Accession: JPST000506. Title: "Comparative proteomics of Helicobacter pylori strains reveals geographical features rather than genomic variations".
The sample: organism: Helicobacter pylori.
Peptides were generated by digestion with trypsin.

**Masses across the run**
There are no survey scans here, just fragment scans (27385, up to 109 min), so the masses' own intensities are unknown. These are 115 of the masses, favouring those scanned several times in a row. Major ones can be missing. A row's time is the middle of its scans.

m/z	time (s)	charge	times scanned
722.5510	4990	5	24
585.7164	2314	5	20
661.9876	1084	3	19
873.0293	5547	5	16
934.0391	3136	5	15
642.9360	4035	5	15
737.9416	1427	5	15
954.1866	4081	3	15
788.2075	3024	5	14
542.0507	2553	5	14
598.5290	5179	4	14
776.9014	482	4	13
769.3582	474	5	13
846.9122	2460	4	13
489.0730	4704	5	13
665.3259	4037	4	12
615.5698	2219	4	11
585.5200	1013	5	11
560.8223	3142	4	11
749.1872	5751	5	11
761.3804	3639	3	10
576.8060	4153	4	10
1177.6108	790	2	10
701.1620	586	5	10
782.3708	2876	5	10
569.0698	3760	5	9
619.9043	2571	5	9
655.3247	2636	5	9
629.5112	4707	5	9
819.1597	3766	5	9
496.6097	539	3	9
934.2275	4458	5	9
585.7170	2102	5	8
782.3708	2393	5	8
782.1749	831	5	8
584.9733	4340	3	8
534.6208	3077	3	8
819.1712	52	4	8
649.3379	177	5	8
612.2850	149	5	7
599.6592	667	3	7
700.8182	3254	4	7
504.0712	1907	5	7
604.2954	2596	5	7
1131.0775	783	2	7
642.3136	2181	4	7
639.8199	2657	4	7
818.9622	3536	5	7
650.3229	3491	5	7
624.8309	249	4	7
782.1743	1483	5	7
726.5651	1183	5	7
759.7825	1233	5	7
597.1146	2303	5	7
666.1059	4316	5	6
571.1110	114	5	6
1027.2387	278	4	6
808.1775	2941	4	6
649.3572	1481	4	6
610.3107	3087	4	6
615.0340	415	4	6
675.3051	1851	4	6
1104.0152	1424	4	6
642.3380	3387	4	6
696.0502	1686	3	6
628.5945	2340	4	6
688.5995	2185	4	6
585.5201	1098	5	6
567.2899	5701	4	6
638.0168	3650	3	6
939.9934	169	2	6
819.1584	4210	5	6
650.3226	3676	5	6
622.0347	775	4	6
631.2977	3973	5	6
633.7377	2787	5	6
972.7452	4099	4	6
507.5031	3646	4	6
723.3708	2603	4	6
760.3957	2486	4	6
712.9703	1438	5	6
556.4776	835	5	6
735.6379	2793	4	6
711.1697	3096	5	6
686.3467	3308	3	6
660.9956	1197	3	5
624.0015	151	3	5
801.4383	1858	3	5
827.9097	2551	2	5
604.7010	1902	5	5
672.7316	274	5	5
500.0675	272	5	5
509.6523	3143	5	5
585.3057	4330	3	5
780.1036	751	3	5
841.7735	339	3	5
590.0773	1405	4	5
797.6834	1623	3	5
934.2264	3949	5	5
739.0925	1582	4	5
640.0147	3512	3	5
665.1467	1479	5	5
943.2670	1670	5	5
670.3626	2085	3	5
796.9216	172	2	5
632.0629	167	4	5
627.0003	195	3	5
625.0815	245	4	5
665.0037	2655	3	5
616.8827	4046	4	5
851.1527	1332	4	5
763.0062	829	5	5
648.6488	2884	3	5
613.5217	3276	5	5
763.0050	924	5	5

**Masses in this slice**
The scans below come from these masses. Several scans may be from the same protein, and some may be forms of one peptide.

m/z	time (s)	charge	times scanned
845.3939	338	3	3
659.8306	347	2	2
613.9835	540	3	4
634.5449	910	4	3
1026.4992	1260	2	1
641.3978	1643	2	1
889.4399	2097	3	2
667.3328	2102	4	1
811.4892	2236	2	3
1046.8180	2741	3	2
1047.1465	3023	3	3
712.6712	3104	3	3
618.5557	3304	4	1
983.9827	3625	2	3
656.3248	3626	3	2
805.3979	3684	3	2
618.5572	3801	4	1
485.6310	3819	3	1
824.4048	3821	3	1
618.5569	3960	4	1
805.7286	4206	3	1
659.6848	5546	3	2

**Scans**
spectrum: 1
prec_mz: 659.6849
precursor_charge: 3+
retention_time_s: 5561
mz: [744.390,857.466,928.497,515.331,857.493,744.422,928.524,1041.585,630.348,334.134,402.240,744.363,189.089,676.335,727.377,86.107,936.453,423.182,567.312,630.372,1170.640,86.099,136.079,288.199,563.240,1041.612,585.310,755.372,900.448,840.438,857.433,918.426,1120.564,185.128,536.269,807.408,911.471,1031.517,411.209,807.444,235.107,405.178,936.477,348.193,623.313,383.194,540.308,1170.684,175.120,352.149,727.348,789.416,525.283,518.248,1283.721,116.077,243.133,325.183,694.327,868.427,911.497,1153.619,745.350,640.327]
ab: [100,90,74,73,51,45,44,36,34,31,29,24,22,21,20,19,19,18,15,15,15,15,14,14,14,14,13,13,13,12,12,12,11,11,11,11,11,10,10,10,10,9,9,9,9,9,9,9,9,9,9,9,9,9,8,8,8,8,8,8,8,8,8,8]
Matched peaks:
- 175.12: y1
- 288.20: y2
- 402.24: y3
- 515.33: y4
- 630.35: y5
- 744.39: y6
- 857.49: y7
- 928.52: y8
- 1041.61: y9
- 1170.64: y10
- 1283.72: y11
- 727.38: y6-NH3
- 840.44: y7-NH3
- 911.50: y8-NH3
- 1153.62: y10-NH3
- 86.10: imm(L/I)
Candidates:
1) SAYALN[Deamidated]ALELALNDLNLR isolated at M+2 | 70%
2) SAYALNALELALNDLNLR isolated at M+3 | 20%
Either deamidation, or the instrument picked a heavier isotope.
Protein: Alanine--glyoxylate aminotransferase family protein (HGK51_03595, A0ABD7CCR2)

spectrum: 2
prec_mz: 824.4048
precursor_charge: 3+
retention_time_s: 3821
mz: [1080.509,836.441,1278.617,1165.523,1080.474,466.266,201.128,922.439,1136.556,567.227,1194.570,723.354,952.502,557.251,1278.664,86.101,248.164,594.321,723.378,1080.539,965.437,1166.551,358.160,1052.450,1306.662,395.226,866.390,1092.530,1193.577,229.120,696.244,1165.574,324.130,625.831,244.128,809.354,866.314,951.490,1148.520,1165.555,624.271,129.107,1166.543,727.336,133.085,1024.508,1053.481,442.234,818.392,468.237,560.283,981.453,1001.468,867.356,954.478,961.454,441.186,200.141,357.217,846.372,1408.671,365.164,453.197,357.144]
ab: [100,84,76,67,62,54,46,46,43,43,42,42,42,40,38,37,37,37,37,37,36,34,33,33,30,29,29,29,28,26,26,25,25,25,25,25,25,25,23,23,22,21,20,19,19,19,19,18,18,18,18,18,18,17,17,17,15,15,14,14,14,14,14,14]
Matched peaks:
- 248.16: y2
- 395.23: y3
- 466.27: y4
- 594.32: y5
- 723.38: y6
- 836.44: y7
- 951.49: y8
- 1080.51: y9
- 1193.58: y10
- 1306.66: y11
- 1001.47: y16²⁺
- 357.22: b4
- 1165.56: b10
- 1278.62: b11
- 818.39: b14²⁺
- 1148.52: b10-NH3
- 244.13: SVG internal
- 358.16: LED internal
Candidates:
1) LSVGIEH[Carbamidomethyl]EQDLLEDLEQAFTK | 40%
2) LSVGIEHE[Carbamidomethyl]QDLLEDLEQAFTK | 10%
3) LSVGIE[Carbamidomethyl]HEQDLLEDLEQAFTK | 10%
4) LSVGIEHEQD[Carbamidomethyl]LLEDLEQAFTK | 5%
Too few site-determining ions to place the modification firmly.
Protein: a variant or close relative of Cystathionine gamma-synthase (metB, Q9ZMW7), if the peptide is right

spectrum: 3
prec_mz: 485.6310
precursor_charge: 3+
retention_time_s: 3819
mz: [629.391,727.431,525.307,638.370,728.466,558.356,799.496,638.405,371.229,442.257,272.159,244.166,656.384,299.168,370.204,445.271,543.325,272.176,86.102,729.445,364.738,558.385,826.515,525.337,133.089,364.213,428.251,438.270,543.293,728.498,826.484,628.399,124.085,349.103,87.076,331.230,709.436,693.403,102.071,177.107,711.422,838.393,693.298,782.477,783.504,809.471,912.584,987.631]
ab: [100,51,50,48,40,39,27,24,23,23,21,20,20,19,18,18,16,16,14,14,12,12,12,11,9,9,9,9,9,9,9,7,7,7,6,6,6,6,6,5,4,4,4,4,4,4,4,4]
Matched peaks:
- 331.23: y3
- 445.27: y4
- 558.36: y5
- 629.39: y6
- 728.47: y7
- 364.74: y7²⁺
- 799.50: y8
- 912.58: y9
- 272.16: b2
- 371.23: b3
- 442.26: b4
- 656.38: b6
- 727.43: b7
- 826.52: b8
- 428.25: y4-NH3
- 711.42: y7-NH3
- 782.48: y8-NH3
- 525.31: b5-H2O
- 709.44: b7-H2O
- 244.17: a2
- 628.40: a6
- 299.17: ALN internal
- 370.20: ALNA internal
Candidates:
1) [Carbamidomethyl]-TLVATLAVALNALK | 70%
Protein: Protein translocase subunit SecA (secA, O25475), if the peptide is right

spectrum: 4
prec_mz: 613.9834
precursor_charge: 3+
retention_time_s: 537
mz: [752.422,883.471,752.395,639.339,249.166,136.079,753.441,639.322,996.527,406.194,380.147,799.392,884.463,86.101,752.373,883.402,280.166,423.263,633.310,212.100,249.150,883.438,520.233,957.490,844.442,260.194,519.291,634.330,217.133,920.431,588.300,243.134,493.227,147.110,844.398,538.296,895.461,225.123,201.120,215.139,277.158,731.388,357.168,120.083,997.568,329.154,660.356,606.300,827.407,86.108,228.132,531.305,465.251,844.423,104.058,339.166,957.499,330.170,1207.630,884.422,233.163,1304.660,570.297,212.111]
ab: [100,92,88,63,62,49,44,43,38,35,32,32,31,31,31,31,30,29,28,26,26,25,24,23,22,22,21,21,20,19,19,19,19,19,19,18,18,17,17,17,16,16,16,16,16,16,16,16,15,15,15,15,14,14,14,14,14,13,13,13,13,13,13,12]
Matched peaks:
- 147.11: y1
- 260.19: y2
- 423.26: y3
- 538.30: y4
- 639.34: y5
- 752.42: y6
- 883.47: y7
- 996.53: y8
- 1207.63: y10
- 277.16: b2
- 406.19: b3
- 519.29: b4
- 844.42: b7
- 957.50: b8
- 1304.66: y11-NH3
- 827.41: b7-NH3
- 330.17: LTD internal
- 380.15: TDY internal
Candidates:
1) YLELNPNLMLTDYLK | 99%
Protein: site-specific DNA-methyltransferase (adenine-specific) (DD776_07450, A0A496J5T8)

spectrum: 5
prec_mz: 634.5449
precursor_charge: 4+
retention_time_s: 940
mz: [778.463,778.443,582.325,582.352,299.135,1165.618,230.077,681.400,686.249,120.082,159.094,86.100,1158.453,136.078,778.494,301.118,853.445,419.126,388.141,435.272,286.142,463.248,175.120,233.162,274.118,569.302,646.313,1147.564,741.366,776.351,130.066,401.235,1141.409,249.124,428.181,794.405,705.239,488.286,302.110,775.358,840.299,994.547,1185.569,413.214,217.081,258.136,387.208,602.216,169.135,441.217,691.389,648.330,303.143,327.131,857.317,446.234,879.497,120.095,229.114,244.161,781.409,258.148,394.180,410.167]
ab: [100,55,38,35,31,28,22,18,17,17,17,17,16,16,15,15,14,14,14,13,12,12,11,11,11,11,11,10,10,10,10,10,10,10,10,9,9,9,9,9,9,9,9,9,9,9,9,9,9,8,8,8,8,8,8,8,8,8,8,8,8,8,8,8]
Matched peaks:
- 175.12: y1
- 435.27: y3
- 681.40: y5
- 778.46: y6
- 879.50: y7
- 994.55: y8
- 1165.62: y10
- 327.13: b2
- 428.18: b3
- 857.32: b7
- 1158.45: b9
- 410.17: b3-H2O
- 840.30: b7-NH3
- 1141.41: b9-NH3
- 299.14: a2
- 301.12: EGN internal
- 120.08: imm(F)
- 136.08: imm(Y)
- 159.09: imm(W)
Candidates:
1) YYTEEGNWDLVGNN[Deamidated]TPVFFIR | 70%
2) YYTEEGNWDLVGN[Deamidated]NTPVFFIR | 25%
Too few site-determining ions to place the modification firmly.
Protein: Catalase (katA, P77872)

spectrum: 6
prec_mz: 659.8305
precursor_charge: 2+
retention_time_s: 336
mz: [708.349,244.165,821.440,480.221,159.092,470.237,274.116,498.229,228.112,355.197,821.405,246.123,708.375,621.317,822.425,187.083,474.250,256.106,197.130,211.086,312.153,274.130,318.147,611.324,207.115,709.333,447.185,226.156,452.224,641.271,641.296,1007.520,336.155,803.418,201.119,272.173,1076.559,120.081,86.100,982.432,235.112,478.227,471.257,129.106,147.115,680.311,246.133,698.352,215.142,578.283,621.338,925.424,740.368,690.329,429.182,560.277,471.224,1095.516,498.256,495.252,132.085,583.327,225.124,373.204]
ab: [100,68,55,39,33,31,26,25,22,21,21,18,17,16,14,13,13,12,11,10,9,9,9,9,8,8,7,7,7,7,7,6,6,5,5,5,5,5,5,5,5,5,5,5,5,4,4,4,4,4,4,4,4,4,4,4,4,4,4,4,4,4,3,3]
Matched peaks:
- 147.12: y1
- 244.17: y2
- 373.20: y3
- 474.25: y4
- 621.32: y5
- 708.35: y6
- 821.44: y7
- 1007.52: y8
- 225.12: b2
- 312.15: b3
- 498.23: b4
- 611.32: b5
- 698.35: b6
- 226.16: y2-H2O
- 355.20: y3-H2O
- 803.42: y7-H2O
- 495.25: y8-H2O²⁺
- 1076.56: y9-H2O
- 207.12: b2-H2O
- 480.22: b4-H2O
- 197.13: a2
- 470.24: a4
- 246.12: SW-CO internal
- 256.11: SW-H2O internal
- 274.12: SW internal
- 336.16: SFT internal
- 120.08: imm(F)
- 159.09: imm(W)
Candidates:
1) [Gln->pyro-Glu]-QISWISFTEPK | 99%
Protein: Outer membrane protein (BB432_06230, A0AAX0RK04)

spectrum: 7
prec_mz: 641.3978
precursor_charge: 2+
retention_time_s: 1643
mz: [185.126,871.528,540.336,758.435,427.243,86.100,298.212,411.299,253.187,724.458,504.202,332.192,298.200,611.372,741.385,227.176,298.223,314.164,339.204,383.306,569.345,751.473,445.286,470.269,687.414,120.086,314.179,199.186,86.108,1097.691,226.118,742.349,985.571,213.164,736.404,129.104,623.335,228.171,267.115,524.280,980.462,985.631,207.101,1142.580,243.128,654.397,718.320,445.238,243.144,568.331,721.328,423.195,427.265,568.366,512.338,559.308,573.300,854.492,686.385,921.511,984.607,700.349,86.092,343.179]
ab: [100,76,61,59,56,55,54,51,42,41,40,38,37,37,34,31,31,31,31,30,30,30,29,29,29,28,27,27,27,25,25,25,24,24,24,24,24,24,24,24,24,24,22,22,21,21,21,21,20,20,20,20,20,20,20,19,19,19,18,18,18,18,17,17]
Matched peaks:
- 332.19: y3
- 445.29: y4
- 687.41: y6
- 758.44: y7
- 871.53: y8
- 984.61: y9
- 1097.69: y10
- 185.13: b2
- 298.21: b3
- 411.30: b4
- 724.46: b7
- 854.49: y8-NH3
- 427.27: y8-H2O²⁺
- 540.34: y10-H2O²⁺
Candidates:
1) IALILAEILNKA | 90%
Protein: a variant or close relative of L-seryl-tRNA(Sec) selenium transferase (selA, A0AAW8XE11)

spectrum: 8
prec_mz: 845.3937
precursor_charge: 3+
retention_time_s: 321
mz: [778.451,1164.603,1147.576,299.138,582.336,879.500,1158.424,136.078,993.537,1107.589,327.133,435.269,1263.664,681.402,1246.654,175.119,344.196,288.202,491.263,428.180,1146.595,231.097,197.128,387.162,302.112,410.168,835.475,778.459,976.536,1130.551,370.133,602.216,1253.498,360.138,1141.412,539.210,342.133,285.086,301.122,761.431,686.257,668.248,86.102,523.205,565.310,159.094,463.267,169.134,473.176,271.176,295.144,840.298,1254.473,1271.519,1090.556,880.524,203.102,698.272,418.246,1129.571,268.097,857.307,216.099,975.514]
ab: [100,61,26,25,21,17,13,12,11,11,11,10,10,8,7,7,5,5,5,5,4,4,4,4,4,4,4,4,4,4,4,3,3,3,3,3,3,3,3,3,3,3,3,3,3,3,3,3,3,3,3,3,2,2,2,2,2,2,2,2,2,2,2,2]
Matched peaks:
- 175.12: y1
- 288.20: y2
- 435.27: y3
- 582.34: y4
- 681.40: y5
- 778.46: y6
- 879.50: y7
- 993.54: y8
- 1107.59: y9
- 1164.60: y10
- 1263.66: y11
- 327.13: b2
- 428.18: b3
- 686.26: b5
- 1158.42: b9
- 1271.52: b10
- 271.18: y2-NH3
- 418.25: y3-NH3
- 565.31: y4-NH3
- 761.43: y6-NH3
- 976.54: y8-NH3
- 1090.56: y9-NH3
- 1146.60: y10-H2O
- 1147.58: y10-NH3
- 1246.65: y11-NH3
- 410.17: b3-H2O
- 539.21: b4-H2O
- 668.25: b5-H2O
- 840.30: b7-NH3
- 1141.41: b9-NH3
- 1253.50: b10-H2O
- 1254.47: b10-NH3
- 299.14: a2
- 169.13: PV-CO internal
- 197.13: PV internal
- 203.10: TE-CO internal
- 216.10: NT internal
- 231.10: TE internal
- 295.14: FF internal
- 302.11: WD internal
- 344.20: PVF internal
- 360.14: TEE internal
- 387.16: GNNT internal
- 473.18: GNWD internal
- 491.26: PVFF internal
- 136.08: imm(Y)
- 159.09: imm(W)
Candidates:
1) YYTEEGNWDLVGNNTPVFFIR | 99%
Protein: Catalase (katA, P77872)

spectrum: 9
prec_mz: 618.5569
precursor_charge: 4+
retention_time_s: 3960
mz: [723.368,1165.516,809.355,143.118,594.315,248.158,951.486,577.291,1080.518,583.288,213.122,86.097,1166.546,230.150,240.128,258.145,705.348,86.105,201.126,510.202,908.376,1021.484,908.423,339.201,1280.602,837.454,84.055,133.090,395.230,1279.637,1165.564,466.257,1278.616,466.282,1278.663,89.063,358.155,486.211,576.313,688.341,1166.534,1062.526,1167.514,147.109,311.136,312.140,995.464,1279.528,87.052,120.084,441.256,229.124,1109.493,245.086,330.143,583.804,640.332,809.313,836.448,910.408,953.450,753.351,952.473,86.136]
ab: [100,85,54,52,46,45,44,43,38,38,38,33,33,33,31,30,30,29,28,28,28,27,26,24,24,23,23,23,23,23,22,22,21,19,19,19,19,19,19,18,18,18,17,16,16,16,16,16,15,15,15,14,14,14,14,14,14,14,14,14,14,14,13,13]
Matched peaks:
- 248.16: y2
- 395.23: y3
- 466.26: y4
- 594.32: y5
- 723.37: y6
- 836.45: y7
- 951.49: y8
- 1080.52: y9
- 258.15: b2
- 1165.56: b10
- 583.29: b10²⁺
- 1278.62: b11
- 576.31: y5-H2O
- 577.29: y5-NH3
- 705.35: y6-H2O
- 1062.53: y9-H2O
- 339.20: b3-H2O
- 143.12: a1
- 230.15: a2
- 86.10: imm(L/I)
Candidates:
1) [Carbamidomethyl]-LSVGIEHEQDLLEDLEQAFTK | 65%
Protein: a variant or close relative of Cystathionine gamma-synthase (metB, Q9ZMW7), if the peptide is right

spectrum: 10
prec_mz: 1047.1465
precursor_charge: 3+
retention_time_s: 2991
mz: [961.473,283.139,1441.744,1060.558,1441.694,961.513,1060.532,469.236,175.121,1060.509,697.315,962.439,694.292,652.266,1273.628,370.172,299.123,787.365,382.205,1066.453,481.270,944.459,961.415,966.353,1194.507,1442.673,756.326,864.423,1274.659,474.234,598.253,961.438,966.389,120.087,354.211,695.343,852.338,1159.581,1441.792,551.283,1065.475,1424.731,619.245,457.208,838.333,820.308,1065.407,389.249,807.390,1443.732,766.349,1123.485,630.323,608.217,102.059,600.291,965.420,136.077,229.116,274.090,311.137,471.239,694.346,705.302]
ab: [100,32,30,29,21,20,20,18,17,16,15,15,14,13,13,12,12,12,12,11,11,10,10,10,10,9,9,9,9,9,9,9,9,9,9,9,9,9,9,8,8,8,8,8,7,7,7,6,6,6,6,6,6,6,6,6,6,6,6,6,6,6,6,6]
Matched peaks:
- 175.12: y1
- 474.23: y4
- 807.39: y7
- 864.42: y8
- 961.47: y9
- 1060.53: y10
- 1441.74: y14
- 619.25: b5
- 966.39: b8
- 1194.51: b10
- 370.17: y3-NH3
- 457.21: y4-NH3
- 944.46: y9-NH3
- 1424.73: y14-NH3
- 820.31: b7-NH3
- 283.14: PAN internal
- 652.27: PEN[Deamidated]YF internal
- 136.08: imm(Y)
Candidates:
1) NPEN[Deamidated]YFAEVEQAAFSPANVVPGIGYSPDR | 55%
2) N[Deamidated]PENYFAEVEQAAFSPANVVPGIGYSPDR | 35%
Too few site-determining ions to place the modification firmly.
Protein: Catalase (katA, P77872)

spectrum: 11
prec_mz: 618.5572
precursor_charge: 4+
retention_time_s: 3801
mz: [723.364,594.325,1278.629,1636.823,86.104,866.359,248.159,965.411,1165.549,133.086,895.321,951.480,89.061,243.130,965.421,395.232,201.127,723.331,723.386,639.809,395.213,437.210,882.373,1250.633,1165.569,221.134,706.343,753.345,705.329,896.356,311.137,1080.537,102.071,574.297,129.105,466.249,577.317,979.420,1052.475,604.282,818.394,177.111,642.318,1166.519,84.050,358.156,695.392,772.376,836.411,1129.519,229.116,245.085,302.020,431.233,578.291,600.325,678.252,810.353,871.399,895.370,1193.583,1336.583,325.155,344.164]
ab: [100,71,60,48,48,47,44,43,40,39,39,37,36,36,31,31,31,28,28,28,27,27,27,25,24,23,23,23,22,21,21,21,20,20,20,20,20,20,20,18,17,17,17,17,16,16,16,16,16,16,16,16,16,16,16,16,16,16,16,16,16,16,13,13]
Matched peaks:
- 248.16: y2
- 395.23: y3
- 594.33: y5
- 723.36: y6
- 951.48: y8
- 1080.54: y9
- 1193.58: y10
- 201.13: b2
- 1165.55: b10
- 1278.63: b11
- 639.81: b11²⁺
- 818.39: b14²⁺
- 706.34: y6-NH3
- 1250.63: a11
Candidates:
1) LSVGIEH[Carbamidomethyl]EQDLLEDLEQAFTK | 40%
2) LSVGIEHE[Carbamidomethyl]QDLLEDLEQAFTK | 10%
3) LSVGIE[Carbamidomethyl]HEQDLLEDLEQAFTK | 10%
4) LSVGIEHEQD[Carbamidomethyl]LLEDLEQAFTK | 5%
Too few site-determining ions to place the modification firmly.
Protein: a variant or close relative of Cystathionine gamma-synthase (metB, Q9ZMW7), if the peptide is right

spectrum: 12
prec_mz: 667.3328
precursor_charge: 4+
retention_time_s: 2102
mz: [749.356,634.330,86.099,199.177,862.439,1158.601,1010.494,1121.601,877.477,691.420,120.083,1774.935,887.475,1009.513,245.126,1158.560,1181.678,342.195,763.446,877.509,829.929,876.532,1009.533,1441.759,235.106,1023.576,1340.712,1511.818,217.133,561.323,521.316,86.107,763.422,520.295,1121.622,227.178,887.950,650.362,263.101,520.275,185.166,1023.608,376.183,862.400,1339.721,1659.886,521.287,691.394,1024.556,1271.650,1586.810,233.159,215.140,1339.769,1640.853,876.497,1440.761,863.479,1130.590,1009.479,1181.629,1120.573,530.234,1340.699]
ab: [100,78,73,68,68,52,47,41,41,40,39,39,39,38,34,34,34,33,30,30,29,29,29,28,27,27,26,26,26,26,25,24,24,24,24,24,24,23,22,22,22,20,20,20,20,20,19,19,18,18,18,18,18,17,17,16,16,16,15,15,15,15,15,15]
Matched peaks:
- 520.30: y4
- 634.33: y5
- 749.36: y6
- 862.44: y7
- 1009.51: y8
- 1158.60: b11
- 1586.81: b15
- 1340.70: b13-H2O
- 215.14: a2
- 86.10: imm(L/I)
- 120.08: imm(F)
Candidates:
1) IESLGHGLFGFISNNAFLDNPTFR | 90%
Protein: site-specific DNA-methyltransferase (adenine-specific) (DD776_07450, A0A496J5T8)

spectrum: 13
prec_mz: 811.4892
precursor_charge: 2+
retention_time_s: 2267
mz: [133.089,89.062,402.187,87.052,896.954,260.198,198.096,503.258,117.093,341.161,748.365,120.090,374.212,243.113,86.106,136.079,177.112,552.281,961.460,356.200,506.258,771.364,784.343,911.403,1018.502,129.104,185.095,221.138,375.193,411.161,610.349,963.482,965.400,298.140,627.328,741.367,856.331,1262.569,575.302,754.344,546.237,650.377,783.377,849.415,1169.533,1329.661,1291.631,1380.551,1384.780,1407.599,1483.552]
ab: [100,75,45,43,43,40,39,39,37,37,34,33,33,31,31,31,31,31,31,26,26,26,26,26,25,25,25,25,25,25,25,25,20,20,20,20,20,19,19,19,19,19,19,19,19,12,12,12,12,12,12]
Matched peaks: -
Candidates: unknown

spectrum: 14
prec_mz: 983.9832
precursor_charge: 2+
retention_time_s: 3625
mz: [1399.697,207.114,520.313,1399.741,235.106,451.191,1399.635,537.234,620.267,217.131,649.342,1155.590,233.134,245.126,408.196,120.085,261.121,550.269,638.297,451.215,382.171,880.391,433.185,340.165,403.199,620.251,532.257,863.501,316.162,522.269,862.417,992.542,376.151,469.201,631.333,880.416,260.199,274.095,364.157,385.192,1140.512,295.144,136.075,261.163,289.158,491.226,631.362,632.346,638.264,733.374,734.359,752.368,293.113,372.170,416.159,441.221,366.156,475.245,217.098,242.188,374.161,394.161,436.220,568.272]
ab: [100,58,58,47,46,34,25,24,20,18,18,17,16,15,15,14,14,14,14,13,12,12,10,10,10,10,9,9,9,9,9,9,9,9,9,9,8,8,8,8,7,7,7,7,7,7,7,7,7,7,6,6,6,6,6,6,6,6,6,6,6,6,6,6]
Matched peaks:
- 260.20: y2
- 520.31: y4
- 649.34: y5
- 863.50: y7
- 992.54: y8
- 1155.59: y9
- 1399.70: y11
- 235.11: b2
- 382.17: b3
- 469.20: b4
- 568.27: b5
- 631.33: y5-H2O
- 217.10: b2-H2O
- 364.16: b3-H2O
- 451.19: b4-H2O
- 550.27: b5-H2O
- 207.11: a2
- 217.13: PF-CO internal
- 245.13: PF internal
- 261.12: PY internal
- 293.11: YE internal
- 295.14: FF internal
- 376.15: YET-H2O internal
- 394.16: YET internal
- 537.23: PFYE internal
- 136.08: imm(Y)
Candidates:
1) SFFSVPFYETIEPYLK | 99%
Protein: a variant or close relative of L-seryl-tRNA(Sec) selenium transferase (selA, A0AAW8XE11)

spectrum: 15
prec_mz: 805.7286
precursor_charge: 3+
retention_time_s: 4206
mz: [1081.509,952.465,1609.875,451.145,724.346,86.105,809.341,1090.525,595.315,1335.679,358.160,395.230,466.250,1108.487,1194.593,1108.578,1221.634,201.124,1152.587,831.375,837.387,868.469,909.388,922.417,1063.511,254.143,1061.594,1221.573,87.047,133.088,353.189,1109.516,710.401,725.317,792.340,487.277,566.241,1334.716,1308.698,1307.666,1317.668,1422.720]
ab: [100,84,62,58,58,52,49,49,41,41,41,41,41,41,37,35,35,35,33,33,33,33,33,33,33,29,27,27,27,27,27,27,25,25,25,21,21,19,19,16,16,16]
Matched peaks:
- 395.23: y3
- 595.32: y5
- 724.35: y6
- 952.47: y8
- 1081.51: y9
- 1194.59: y10
- 1307.67: y11
- 1422.72: y12
- 201.12: b2
- 1221.63: b11
- 1334.72: b12
- 1063.51: y9-H2O
- 1090.53: b10-H2O
- 1317.67: b12-NH3
- 358.16: LED internal
Candidates:
1) LSVGIEHEQDLLEDLEQ[Deamidated]AFTK | 85%
Protein: a variant or close relative of Cystathionine gamma-synthase (metB, Q9ZMW7)

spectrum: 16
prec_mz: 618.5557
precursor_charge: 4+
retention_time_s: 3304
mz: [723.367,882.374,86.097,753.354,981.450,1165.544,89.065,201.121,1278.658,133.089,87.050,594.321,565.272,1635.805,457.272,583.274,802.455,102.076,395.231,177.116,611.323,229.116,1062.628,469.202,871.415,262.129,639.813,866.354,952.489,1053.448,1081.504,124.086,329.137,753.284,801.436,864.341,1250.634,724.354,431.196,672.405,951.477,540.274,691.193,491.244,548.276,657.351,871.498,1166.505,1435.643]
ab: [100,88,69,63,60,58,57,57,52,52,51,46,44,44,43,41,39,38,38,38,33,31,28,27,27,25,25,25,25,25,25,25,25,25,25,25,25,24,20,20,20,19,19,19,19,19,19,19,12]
Matched peaks:
- 395.23: y3
- 594.32: y5
- 723.37: y6
- 951.48: y8
- 201.12: b2
- 1165.54: b10
- 583.27: b10²⁺
- 639.81: b11²⁺
- 1635.81: b14
- 86.10: imm(L/I)
Candidates:
1) LSVGIEH[Carbamidomethyl]EQDLLEDLEQAFTK | 20%
2) LSVGIEHE[Carbamidomethyl]QDLLEDLEQAFTK | 5%
3) LSVGIE[Carbamidomethyl]HEQDLLEDLEQAFTK | 5%
Too few site-determining ions to place the modification firmly.
Protein: a variant or close relative of Cystathionine gamma-synthase (metB, Q9ZMW7), if the peptide is right

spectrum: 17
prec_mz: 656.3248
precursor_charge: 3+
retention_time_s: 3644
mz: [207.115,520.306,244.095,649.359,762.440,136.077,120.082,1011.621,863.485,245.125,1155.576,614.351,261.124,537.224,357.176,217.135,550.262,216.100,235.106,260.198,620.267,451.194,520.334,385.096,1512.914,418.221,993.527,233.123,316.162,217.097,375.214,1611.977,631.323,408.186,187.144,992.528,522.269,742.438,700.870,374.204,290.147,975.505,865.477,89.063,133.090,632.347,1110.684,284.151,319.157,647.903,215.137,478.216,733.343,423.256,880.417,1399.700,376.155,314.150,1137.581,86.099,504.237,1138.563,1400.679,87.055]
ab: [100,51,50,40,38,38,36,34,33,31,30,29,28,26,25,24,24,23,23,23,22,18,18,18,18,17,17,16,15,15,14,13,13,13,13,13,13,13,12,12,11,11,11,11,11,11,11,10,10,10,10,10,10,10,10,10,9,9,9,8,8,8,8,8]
The same neutral mass as scan 14, at another charge and at about the same time. Shared peaks include that scan's b2, y2, y4, y7, y8, y9 and y11.
Matched peaks:
- 260.20: y2
- 423.26: y3
- 520.31: y4
- 649.36: y5
- 762.44: y6
- 863.49: y7
- 992.53: y8
- 1155.58: y9
- 1399.70: y11
- 235.11: b2
- 975.51: y8-NH3
- 1137.58: y9-H2O
- 1138.56: y9-NH3
- 217.10: b2-H2O
- 451.19: b4-H2O
- 550.26: b5-H2O
- 207.12: a2
- 187.14: TI-CO internal
- 215.14: TI internal
- 217.14: PF-CO internal
- 245.13: PF internal
- 261.12: PY internal
- 374.20: PYL internal
- 86.10: imm(L/I)
- 120.08: imm(F)
- 136.08: imm(Y)
Candidates:
1) SFFSVPFYETIEPYLK | 99%
Protein: a variant or close relative of L-seryl-tRNA(Sec) selenium transferase (selA, A0AAW8XE11)

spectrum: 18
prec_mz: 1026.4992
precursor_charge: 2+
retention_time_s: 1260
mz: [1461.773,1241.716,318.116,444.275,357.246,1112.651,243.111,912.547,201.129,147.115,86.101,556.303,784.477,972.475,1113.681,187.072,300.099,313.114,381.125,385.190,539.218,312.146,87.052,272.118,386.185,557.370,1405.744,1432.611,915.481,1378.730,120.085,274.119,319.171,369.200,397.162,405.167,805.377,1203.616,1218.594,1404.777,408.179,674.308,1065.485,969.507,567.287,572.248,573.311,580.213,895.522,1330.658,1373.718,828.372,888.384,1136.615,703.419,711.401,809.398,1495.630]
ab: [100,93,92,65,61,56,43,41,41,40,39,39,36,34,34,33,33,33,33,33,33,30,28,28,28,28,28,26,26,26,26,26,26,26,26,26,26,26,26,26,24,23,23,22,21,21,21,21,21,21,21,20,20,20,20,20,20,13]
Matched peaks:
- 147.12: y1
- 357.25: y3
- 444.28: y4
- 557.37: y5
- 784.48: y7
- 912.55: y8
- 1112.65: y10
- 1241.72: y11
- 1404.78: y12
- 1461.77: y13
- 187.07: b2
- 318.12: b3
- 1495.63: b13
- 895.52: y8-NH3
- 300.10: b3-H2O
Candidates:
1) EGMLC[Carbamidomethyl]GYESIQNLLSPLK | 99%
Protein: Cag pathogenicity island protein 3 (cag3, A0A2Z5VEI8)

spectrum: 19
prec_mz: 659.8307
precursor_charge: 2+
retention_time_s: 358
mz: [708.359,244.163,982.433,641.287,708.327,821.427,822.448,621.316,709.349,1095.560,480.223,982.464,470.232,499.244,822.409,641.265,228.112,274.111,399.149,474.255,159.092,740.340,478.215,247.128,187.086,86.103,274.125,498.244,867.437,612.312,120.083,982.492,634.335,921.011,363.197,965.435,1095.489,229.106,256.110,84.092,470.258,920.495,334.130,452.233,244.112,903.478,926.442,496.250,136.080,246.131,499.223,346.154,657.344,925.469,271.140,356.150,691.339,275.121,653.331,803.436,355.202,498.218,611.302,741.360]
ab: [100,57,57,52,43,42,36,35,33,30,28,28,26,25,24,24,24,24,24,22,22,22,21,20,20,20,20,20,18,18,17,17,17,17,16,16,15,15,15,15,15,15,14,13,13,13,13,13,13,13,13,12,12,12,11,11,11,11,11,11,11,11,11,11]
The same precursor as scan 6 and at about the same time. The peaks in common include that scan's y2, y4, y5, y6 and y7.
Matched peaks:
- 244.16: y2
- 474.26: y4
- 621.32: y5
- 708.36: y6
- 821.43: y7
- 498.24: b4
- 611.30: b5
- 355.20: y3-H2O
- 691.34: y6-NH3
- 803.44: y7-H2O
- 480.22: b4-H2O
- 120.08: imm(F)
- 159.09: imm(W)
Candidates:
1) [Gln->pyro-Glu]-QISWISFTEPK | 98%
Protein: Outer membrane protein (BB432_06230, A0AAX0RK04)

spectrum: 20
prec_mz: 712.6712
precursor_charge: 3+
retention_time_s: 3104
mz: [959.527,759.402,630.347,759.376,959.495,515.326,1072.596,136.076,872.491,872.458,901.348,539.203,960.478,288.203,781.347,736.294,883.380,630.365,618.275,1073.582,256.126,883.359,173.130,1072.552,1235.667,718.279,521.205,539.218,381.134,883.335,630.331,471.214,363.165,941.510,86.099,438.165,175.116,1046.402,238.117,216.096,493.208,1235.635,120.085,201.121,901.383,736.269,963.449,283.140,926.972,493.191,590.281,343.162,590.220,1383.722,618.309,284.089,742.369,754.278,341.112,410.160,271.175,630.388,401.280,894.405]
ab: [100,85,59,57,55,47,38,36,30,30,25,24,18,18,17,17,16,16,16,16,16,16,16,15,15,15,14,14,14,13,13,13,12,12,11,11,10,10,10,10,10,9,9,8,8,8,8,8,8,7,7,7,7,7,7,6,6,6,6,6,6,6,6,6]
Matched peaks:
- 175.12: y1
- 288.20: y2
- 401.28: y3
- 515.33: y4
- 630.37: y5
- 759.40: y6
- 872.49: y7
- 959.53: y8
- 1072.60: y9
- 1235.67: y10
- 926.97: y16²⁺
- 284.09: b3
- 381.13: b4
- 438.17: b5
- 539.20: b6
- 901.38: b9
- 271.18: y2-NH3
- 742.37: y6-NH3
- 941.51: y8-H2O
- 521.21: b6-H2O
- 736.29: b8-H2O
- 883.36: b9-H2O
- 1046.40: b10-H2O
- 343.16: DNL internal
- 363.17: SQF internal
- 86.10: imm(L/I)
- 136.08: imm(Y)
Candidates:
1) [Gln->pyro-Glu]-QGDPGTSQFYLSLEDNLLR | 99%
Protein: Protein translocase subunit SecA (secA, O25475)

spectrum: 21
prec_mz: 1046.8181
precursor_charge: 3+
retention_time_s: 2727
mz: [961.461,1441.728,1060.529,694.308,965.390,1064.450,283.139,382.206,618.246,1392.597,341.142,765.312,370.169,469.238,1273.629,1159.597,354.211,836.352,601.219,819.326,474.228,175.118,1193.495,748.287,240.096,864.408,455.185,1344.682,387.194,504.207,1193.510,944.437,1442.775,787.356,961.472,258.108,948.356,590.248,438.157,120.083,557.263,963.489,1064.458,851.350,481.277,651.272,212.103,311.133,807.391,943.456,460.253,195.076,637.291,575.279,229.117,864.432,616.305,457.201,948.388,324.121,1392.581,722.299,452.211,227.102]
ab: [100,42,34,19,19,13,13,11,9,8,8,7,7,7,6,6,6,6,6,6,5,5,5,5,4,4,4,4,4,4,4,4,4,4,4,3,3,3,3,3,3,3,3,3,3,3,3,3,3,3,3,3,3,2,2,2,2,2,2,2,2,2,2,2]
Matched peaks:
- 175.12: y1
- 387.19: y3
- 474.23: y4
- 637.29: y5
- 694.31: y6
- 807.39: y7
- 864.41: y8
- 961.47: y9
- 1060.53: y10
- 1159.60: y11
- 1273.63: y12
- 1344.68: y13
- 1441.73: y14
- 212.10: b2
- 341.14: b3
- 455.19: b4
- 618.25: b5
- 765.31: b6
- 836.35: b7
- 965.39: b8
- 1064.46: b9
- 1193.51: b10
- 1392.60: b12
- 370.17: y3-NH3
- 457.20: y4-NH3
- 943.46: y9-H2O
- 944.44: y9-NH3
- 195.08: b2-NH3
- 324.12: b3-NH3
- 438.16: b4-NH3
- 601.22: b5-NH3
- 748.29: b6-NH3
- 819.33: b7-NH3
- 948.36: b8-NH3
- 590.25: a5
- 227.10: PE internal
- 229.12: EV internal
- 240.10: EQ-H2O internal
- 258.11: EQ internal
- 283.14: PAN internal
- 382.21: PANV internal
- 504.21: PENY internal
- 575.28: PGIGYS internal
- 651.27: PENYF internal
- 120.08: imm(F)
Candidates:
1) NPENYFAEVEQAAFSPANVVPGIGYSPDR | 99%
Protein: Catalase (katA, P77872)

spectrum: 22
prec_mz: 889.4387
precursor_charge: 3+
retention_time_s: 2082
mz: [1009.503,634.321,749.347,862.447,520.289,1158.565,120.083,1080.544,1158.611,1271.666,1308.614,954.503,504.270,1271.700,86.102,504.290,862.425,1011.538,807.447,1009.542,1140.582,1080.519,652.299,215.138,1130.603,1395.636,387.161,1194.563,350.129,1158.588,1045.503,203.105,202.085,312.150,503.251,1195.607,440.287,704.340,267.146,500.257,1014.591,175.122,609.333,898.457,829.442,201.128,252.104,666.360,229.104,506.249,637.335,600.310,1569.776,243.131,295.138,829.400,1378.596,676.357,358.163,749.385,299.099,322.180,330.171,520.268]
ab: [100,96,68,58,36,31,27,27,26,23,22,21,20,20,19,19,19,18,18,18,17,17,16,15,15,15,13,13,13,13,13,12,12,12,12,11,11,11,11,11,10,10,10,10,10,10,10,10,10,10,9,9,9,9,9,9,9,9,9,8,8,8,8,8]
Same neutral mass as scan 12, at another charge and at about the same time. Shared peaks include that scan's b11, y4, y5, y6, y7 and y8.
Matched peaks:
- 175.12: y1
- 520.29: y4
- 634.32: y5
- 749.35: y6
- 862.45: y7
- 1009.50: y8
- 1080.54: y9
- 1308.61: y11
- 243.13: b2
- 330.17: b3
- 637.34: b6
- 807.45: b8
- 954.50: b9
- 1011.54: b10
- 1158.59: b11
- 1271.67: b12
- 503.25: y4-NH3
- 312.15: b3-H2O
- 1140.58: b11-H2O
- 1569.78: b15-NH3
- 215.14: a2
- 609.33: a6
- 1130.60: a11
- 387.16: SNNA internal
- 120.08: imm(F)
Candidates:
1) IESLGHGLFGFISNNAFLDNPTFR | 99%
Protein: site-specific DNA-methyltransferase (adenine-specific) (DD776_07450, A0A496J5T8)

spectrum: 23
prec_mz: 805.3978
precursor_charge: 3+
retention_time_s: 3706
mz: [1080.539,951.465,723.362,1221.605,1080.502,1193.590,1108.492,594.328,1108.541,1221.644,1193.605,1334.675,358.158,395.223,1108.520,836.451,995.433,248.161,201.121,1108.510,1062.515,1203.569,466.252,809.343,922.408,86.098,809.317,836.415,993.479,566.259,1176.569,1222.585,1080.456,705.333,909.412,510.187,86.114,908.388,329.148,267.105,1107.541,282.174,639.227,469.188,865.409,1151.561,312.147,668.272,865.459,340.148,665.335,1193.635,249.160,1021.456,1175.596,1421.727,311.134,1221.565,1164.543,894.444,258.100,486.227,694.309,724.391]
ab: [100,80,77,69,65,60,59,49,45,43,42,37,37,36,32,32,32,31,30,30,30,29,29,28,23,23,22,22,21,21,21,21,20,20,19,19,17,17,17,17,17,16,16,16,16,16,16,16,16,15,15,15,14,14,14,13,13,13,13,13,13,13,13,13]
Compared with scan 15, this peptide measures about 0.99 Da lighter. Shared peaks include that scan's b2 and y3. Shifted by that mass: that scan's y5 to 594.33, y6 to 723.36, y8 to 951.47, y9 to 1080.54, y10 to 1193.61.
Matched peaks:
- 248.16: y2
- 395.22: y3
- 594.33: y5
- 723.36: y6
- 836.45: y7
- 951.47: y8
- 1080.54: y9
- 1193.61: y10
- 1421.73: y12
- 1107.54: y19²⁺
- 201.12: b2
- 993.48: b9
- 1108.52: b10
- 1221.61: b11
- 1334.68: b12
- 1062.52: y9-H2O
- 1175.60: y10-H2O
- 1176.57: y10-NH3
- 267.11: EH internal
- 340.15: LED-H2O internal
- 358.16: LED internal
- 86.10: imm(L/I)
Candidates:
1) LSVGIEHEQDLLEDLEQAFTK | 99%
Protein: a variant or close relative of Cystathionine gamma-synthase (metB, Q9ZMW7)

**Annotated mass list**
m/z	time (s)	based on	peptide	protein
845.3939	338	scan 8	YYTEEGNWDLVGNNTPVFFIR	katA
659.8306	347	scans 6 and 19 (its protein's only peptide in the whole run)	[Gln->pyro-Glu]-QISWISFTEPK	Outer membrane protein (A0AAX0RK04) (rests on one peptide)
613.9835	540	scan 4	YLELNPNLMLTDYLK	site-specific DNA-methyltransferase (adenine-specific) (A0A496J5T8)
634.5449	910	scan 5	YYTEEGNWDLVGNN[Deamidated]TPVFFIR (site uncertain)	katA
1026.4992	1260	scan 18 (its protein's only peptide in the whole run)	EGMLC[Carbamidomethyl]GYESIQNLLSPLK	cag3 (rests on one peptide)
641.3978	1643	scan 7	IALILAEILNKA	a variant or close relative of selA
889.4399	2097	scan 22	IESLGHGLFGFISNNAFLDNPTFR	site-specific DNA-methyltransferase (adenine-specific) (A0A496J5T8)
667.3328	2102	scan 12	IESLGHGLFGFISNNAFLDNPTFR	site-specific DNA-methyltransferase (adenine-specific) (A0A496J5T8)
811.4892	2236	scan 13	unknown	-
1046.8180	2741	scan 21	NPENYFAEVEQAAFSPANVVPGIGYSPDR	katA
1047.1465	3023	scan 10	NPEN[Deamidated]YFAEVEQAAFSPANVVPGIGYSPDR (site uncertain)	katA
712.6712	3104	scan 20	[Gln->pyro-Glu]-QGDPGTSQFYLSLEDNLLR	secA
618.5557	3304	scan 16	LSVGIEH[Carbamidomethyl]EQDLLEDLEQAFTK (only a guess)	a variant or close relative of metB, if the peptide is right
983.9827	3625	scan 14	SFFSVPFYETIEPYLK	a variant or close relative of selA
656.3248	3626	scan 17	SFFSVPFYETIEPYLK	a variant or close relative of selA
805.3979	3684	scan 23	LSVGIEHEQDLLEDLEQAFTK	a variant or close relative of metB
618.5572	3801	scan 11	LSVGIEH[Carbamidomethyl]EQDLLEDLEQAFTK (only a guess)	a variant or close relative of metB, if the peptide is right
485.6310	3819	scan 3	[Carbamidomethyl]-TLVATLAVALNALK (uncertain)	secA, if the peptide is right
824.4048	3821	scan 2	LSVGIEH[Carbamidomethyl]EQDLLEDLEQAFTK (only a guess)	a variant or close relative of metB, if the peptide is right
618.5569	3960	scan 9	[Carbamidomethyl]-LSVGIEHEQDLLEDLEQAFTK (uncertain)	a variant or close relative of metB, if the peptide is right
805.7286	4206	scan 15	LSVGIEHEQDLLEDLEQ[Deamidated]AFTK	a variant or close relative of metB
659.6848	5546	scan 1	SAYALN[Deamidated]ALELALNDLNLR isolated at M+2 (uncertain)	Alanine--glyoxylate aminotransferase family protein (A0ABD7CCR2)

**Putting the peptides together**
- Scans 4, 12 and 22: 2 peptides of site-specific DNA-methyltransferase (adenine-specific) (DD776_07450, A0A496J5T8). These scans cover residues 92-106 and 580-603 of its 1200 residues.
- Scans 5, 8, 10 and 21: 2 peptides of Catalase (katA, P77872). These scans cover residues 117-137 and 302-330 of its 505 residues.
- Scans 7, 14 and 17: 2 peptides of L-seryl-tRNA(Sec) selenium transferase (selA, A0AAW8XE11) or of its close relatives.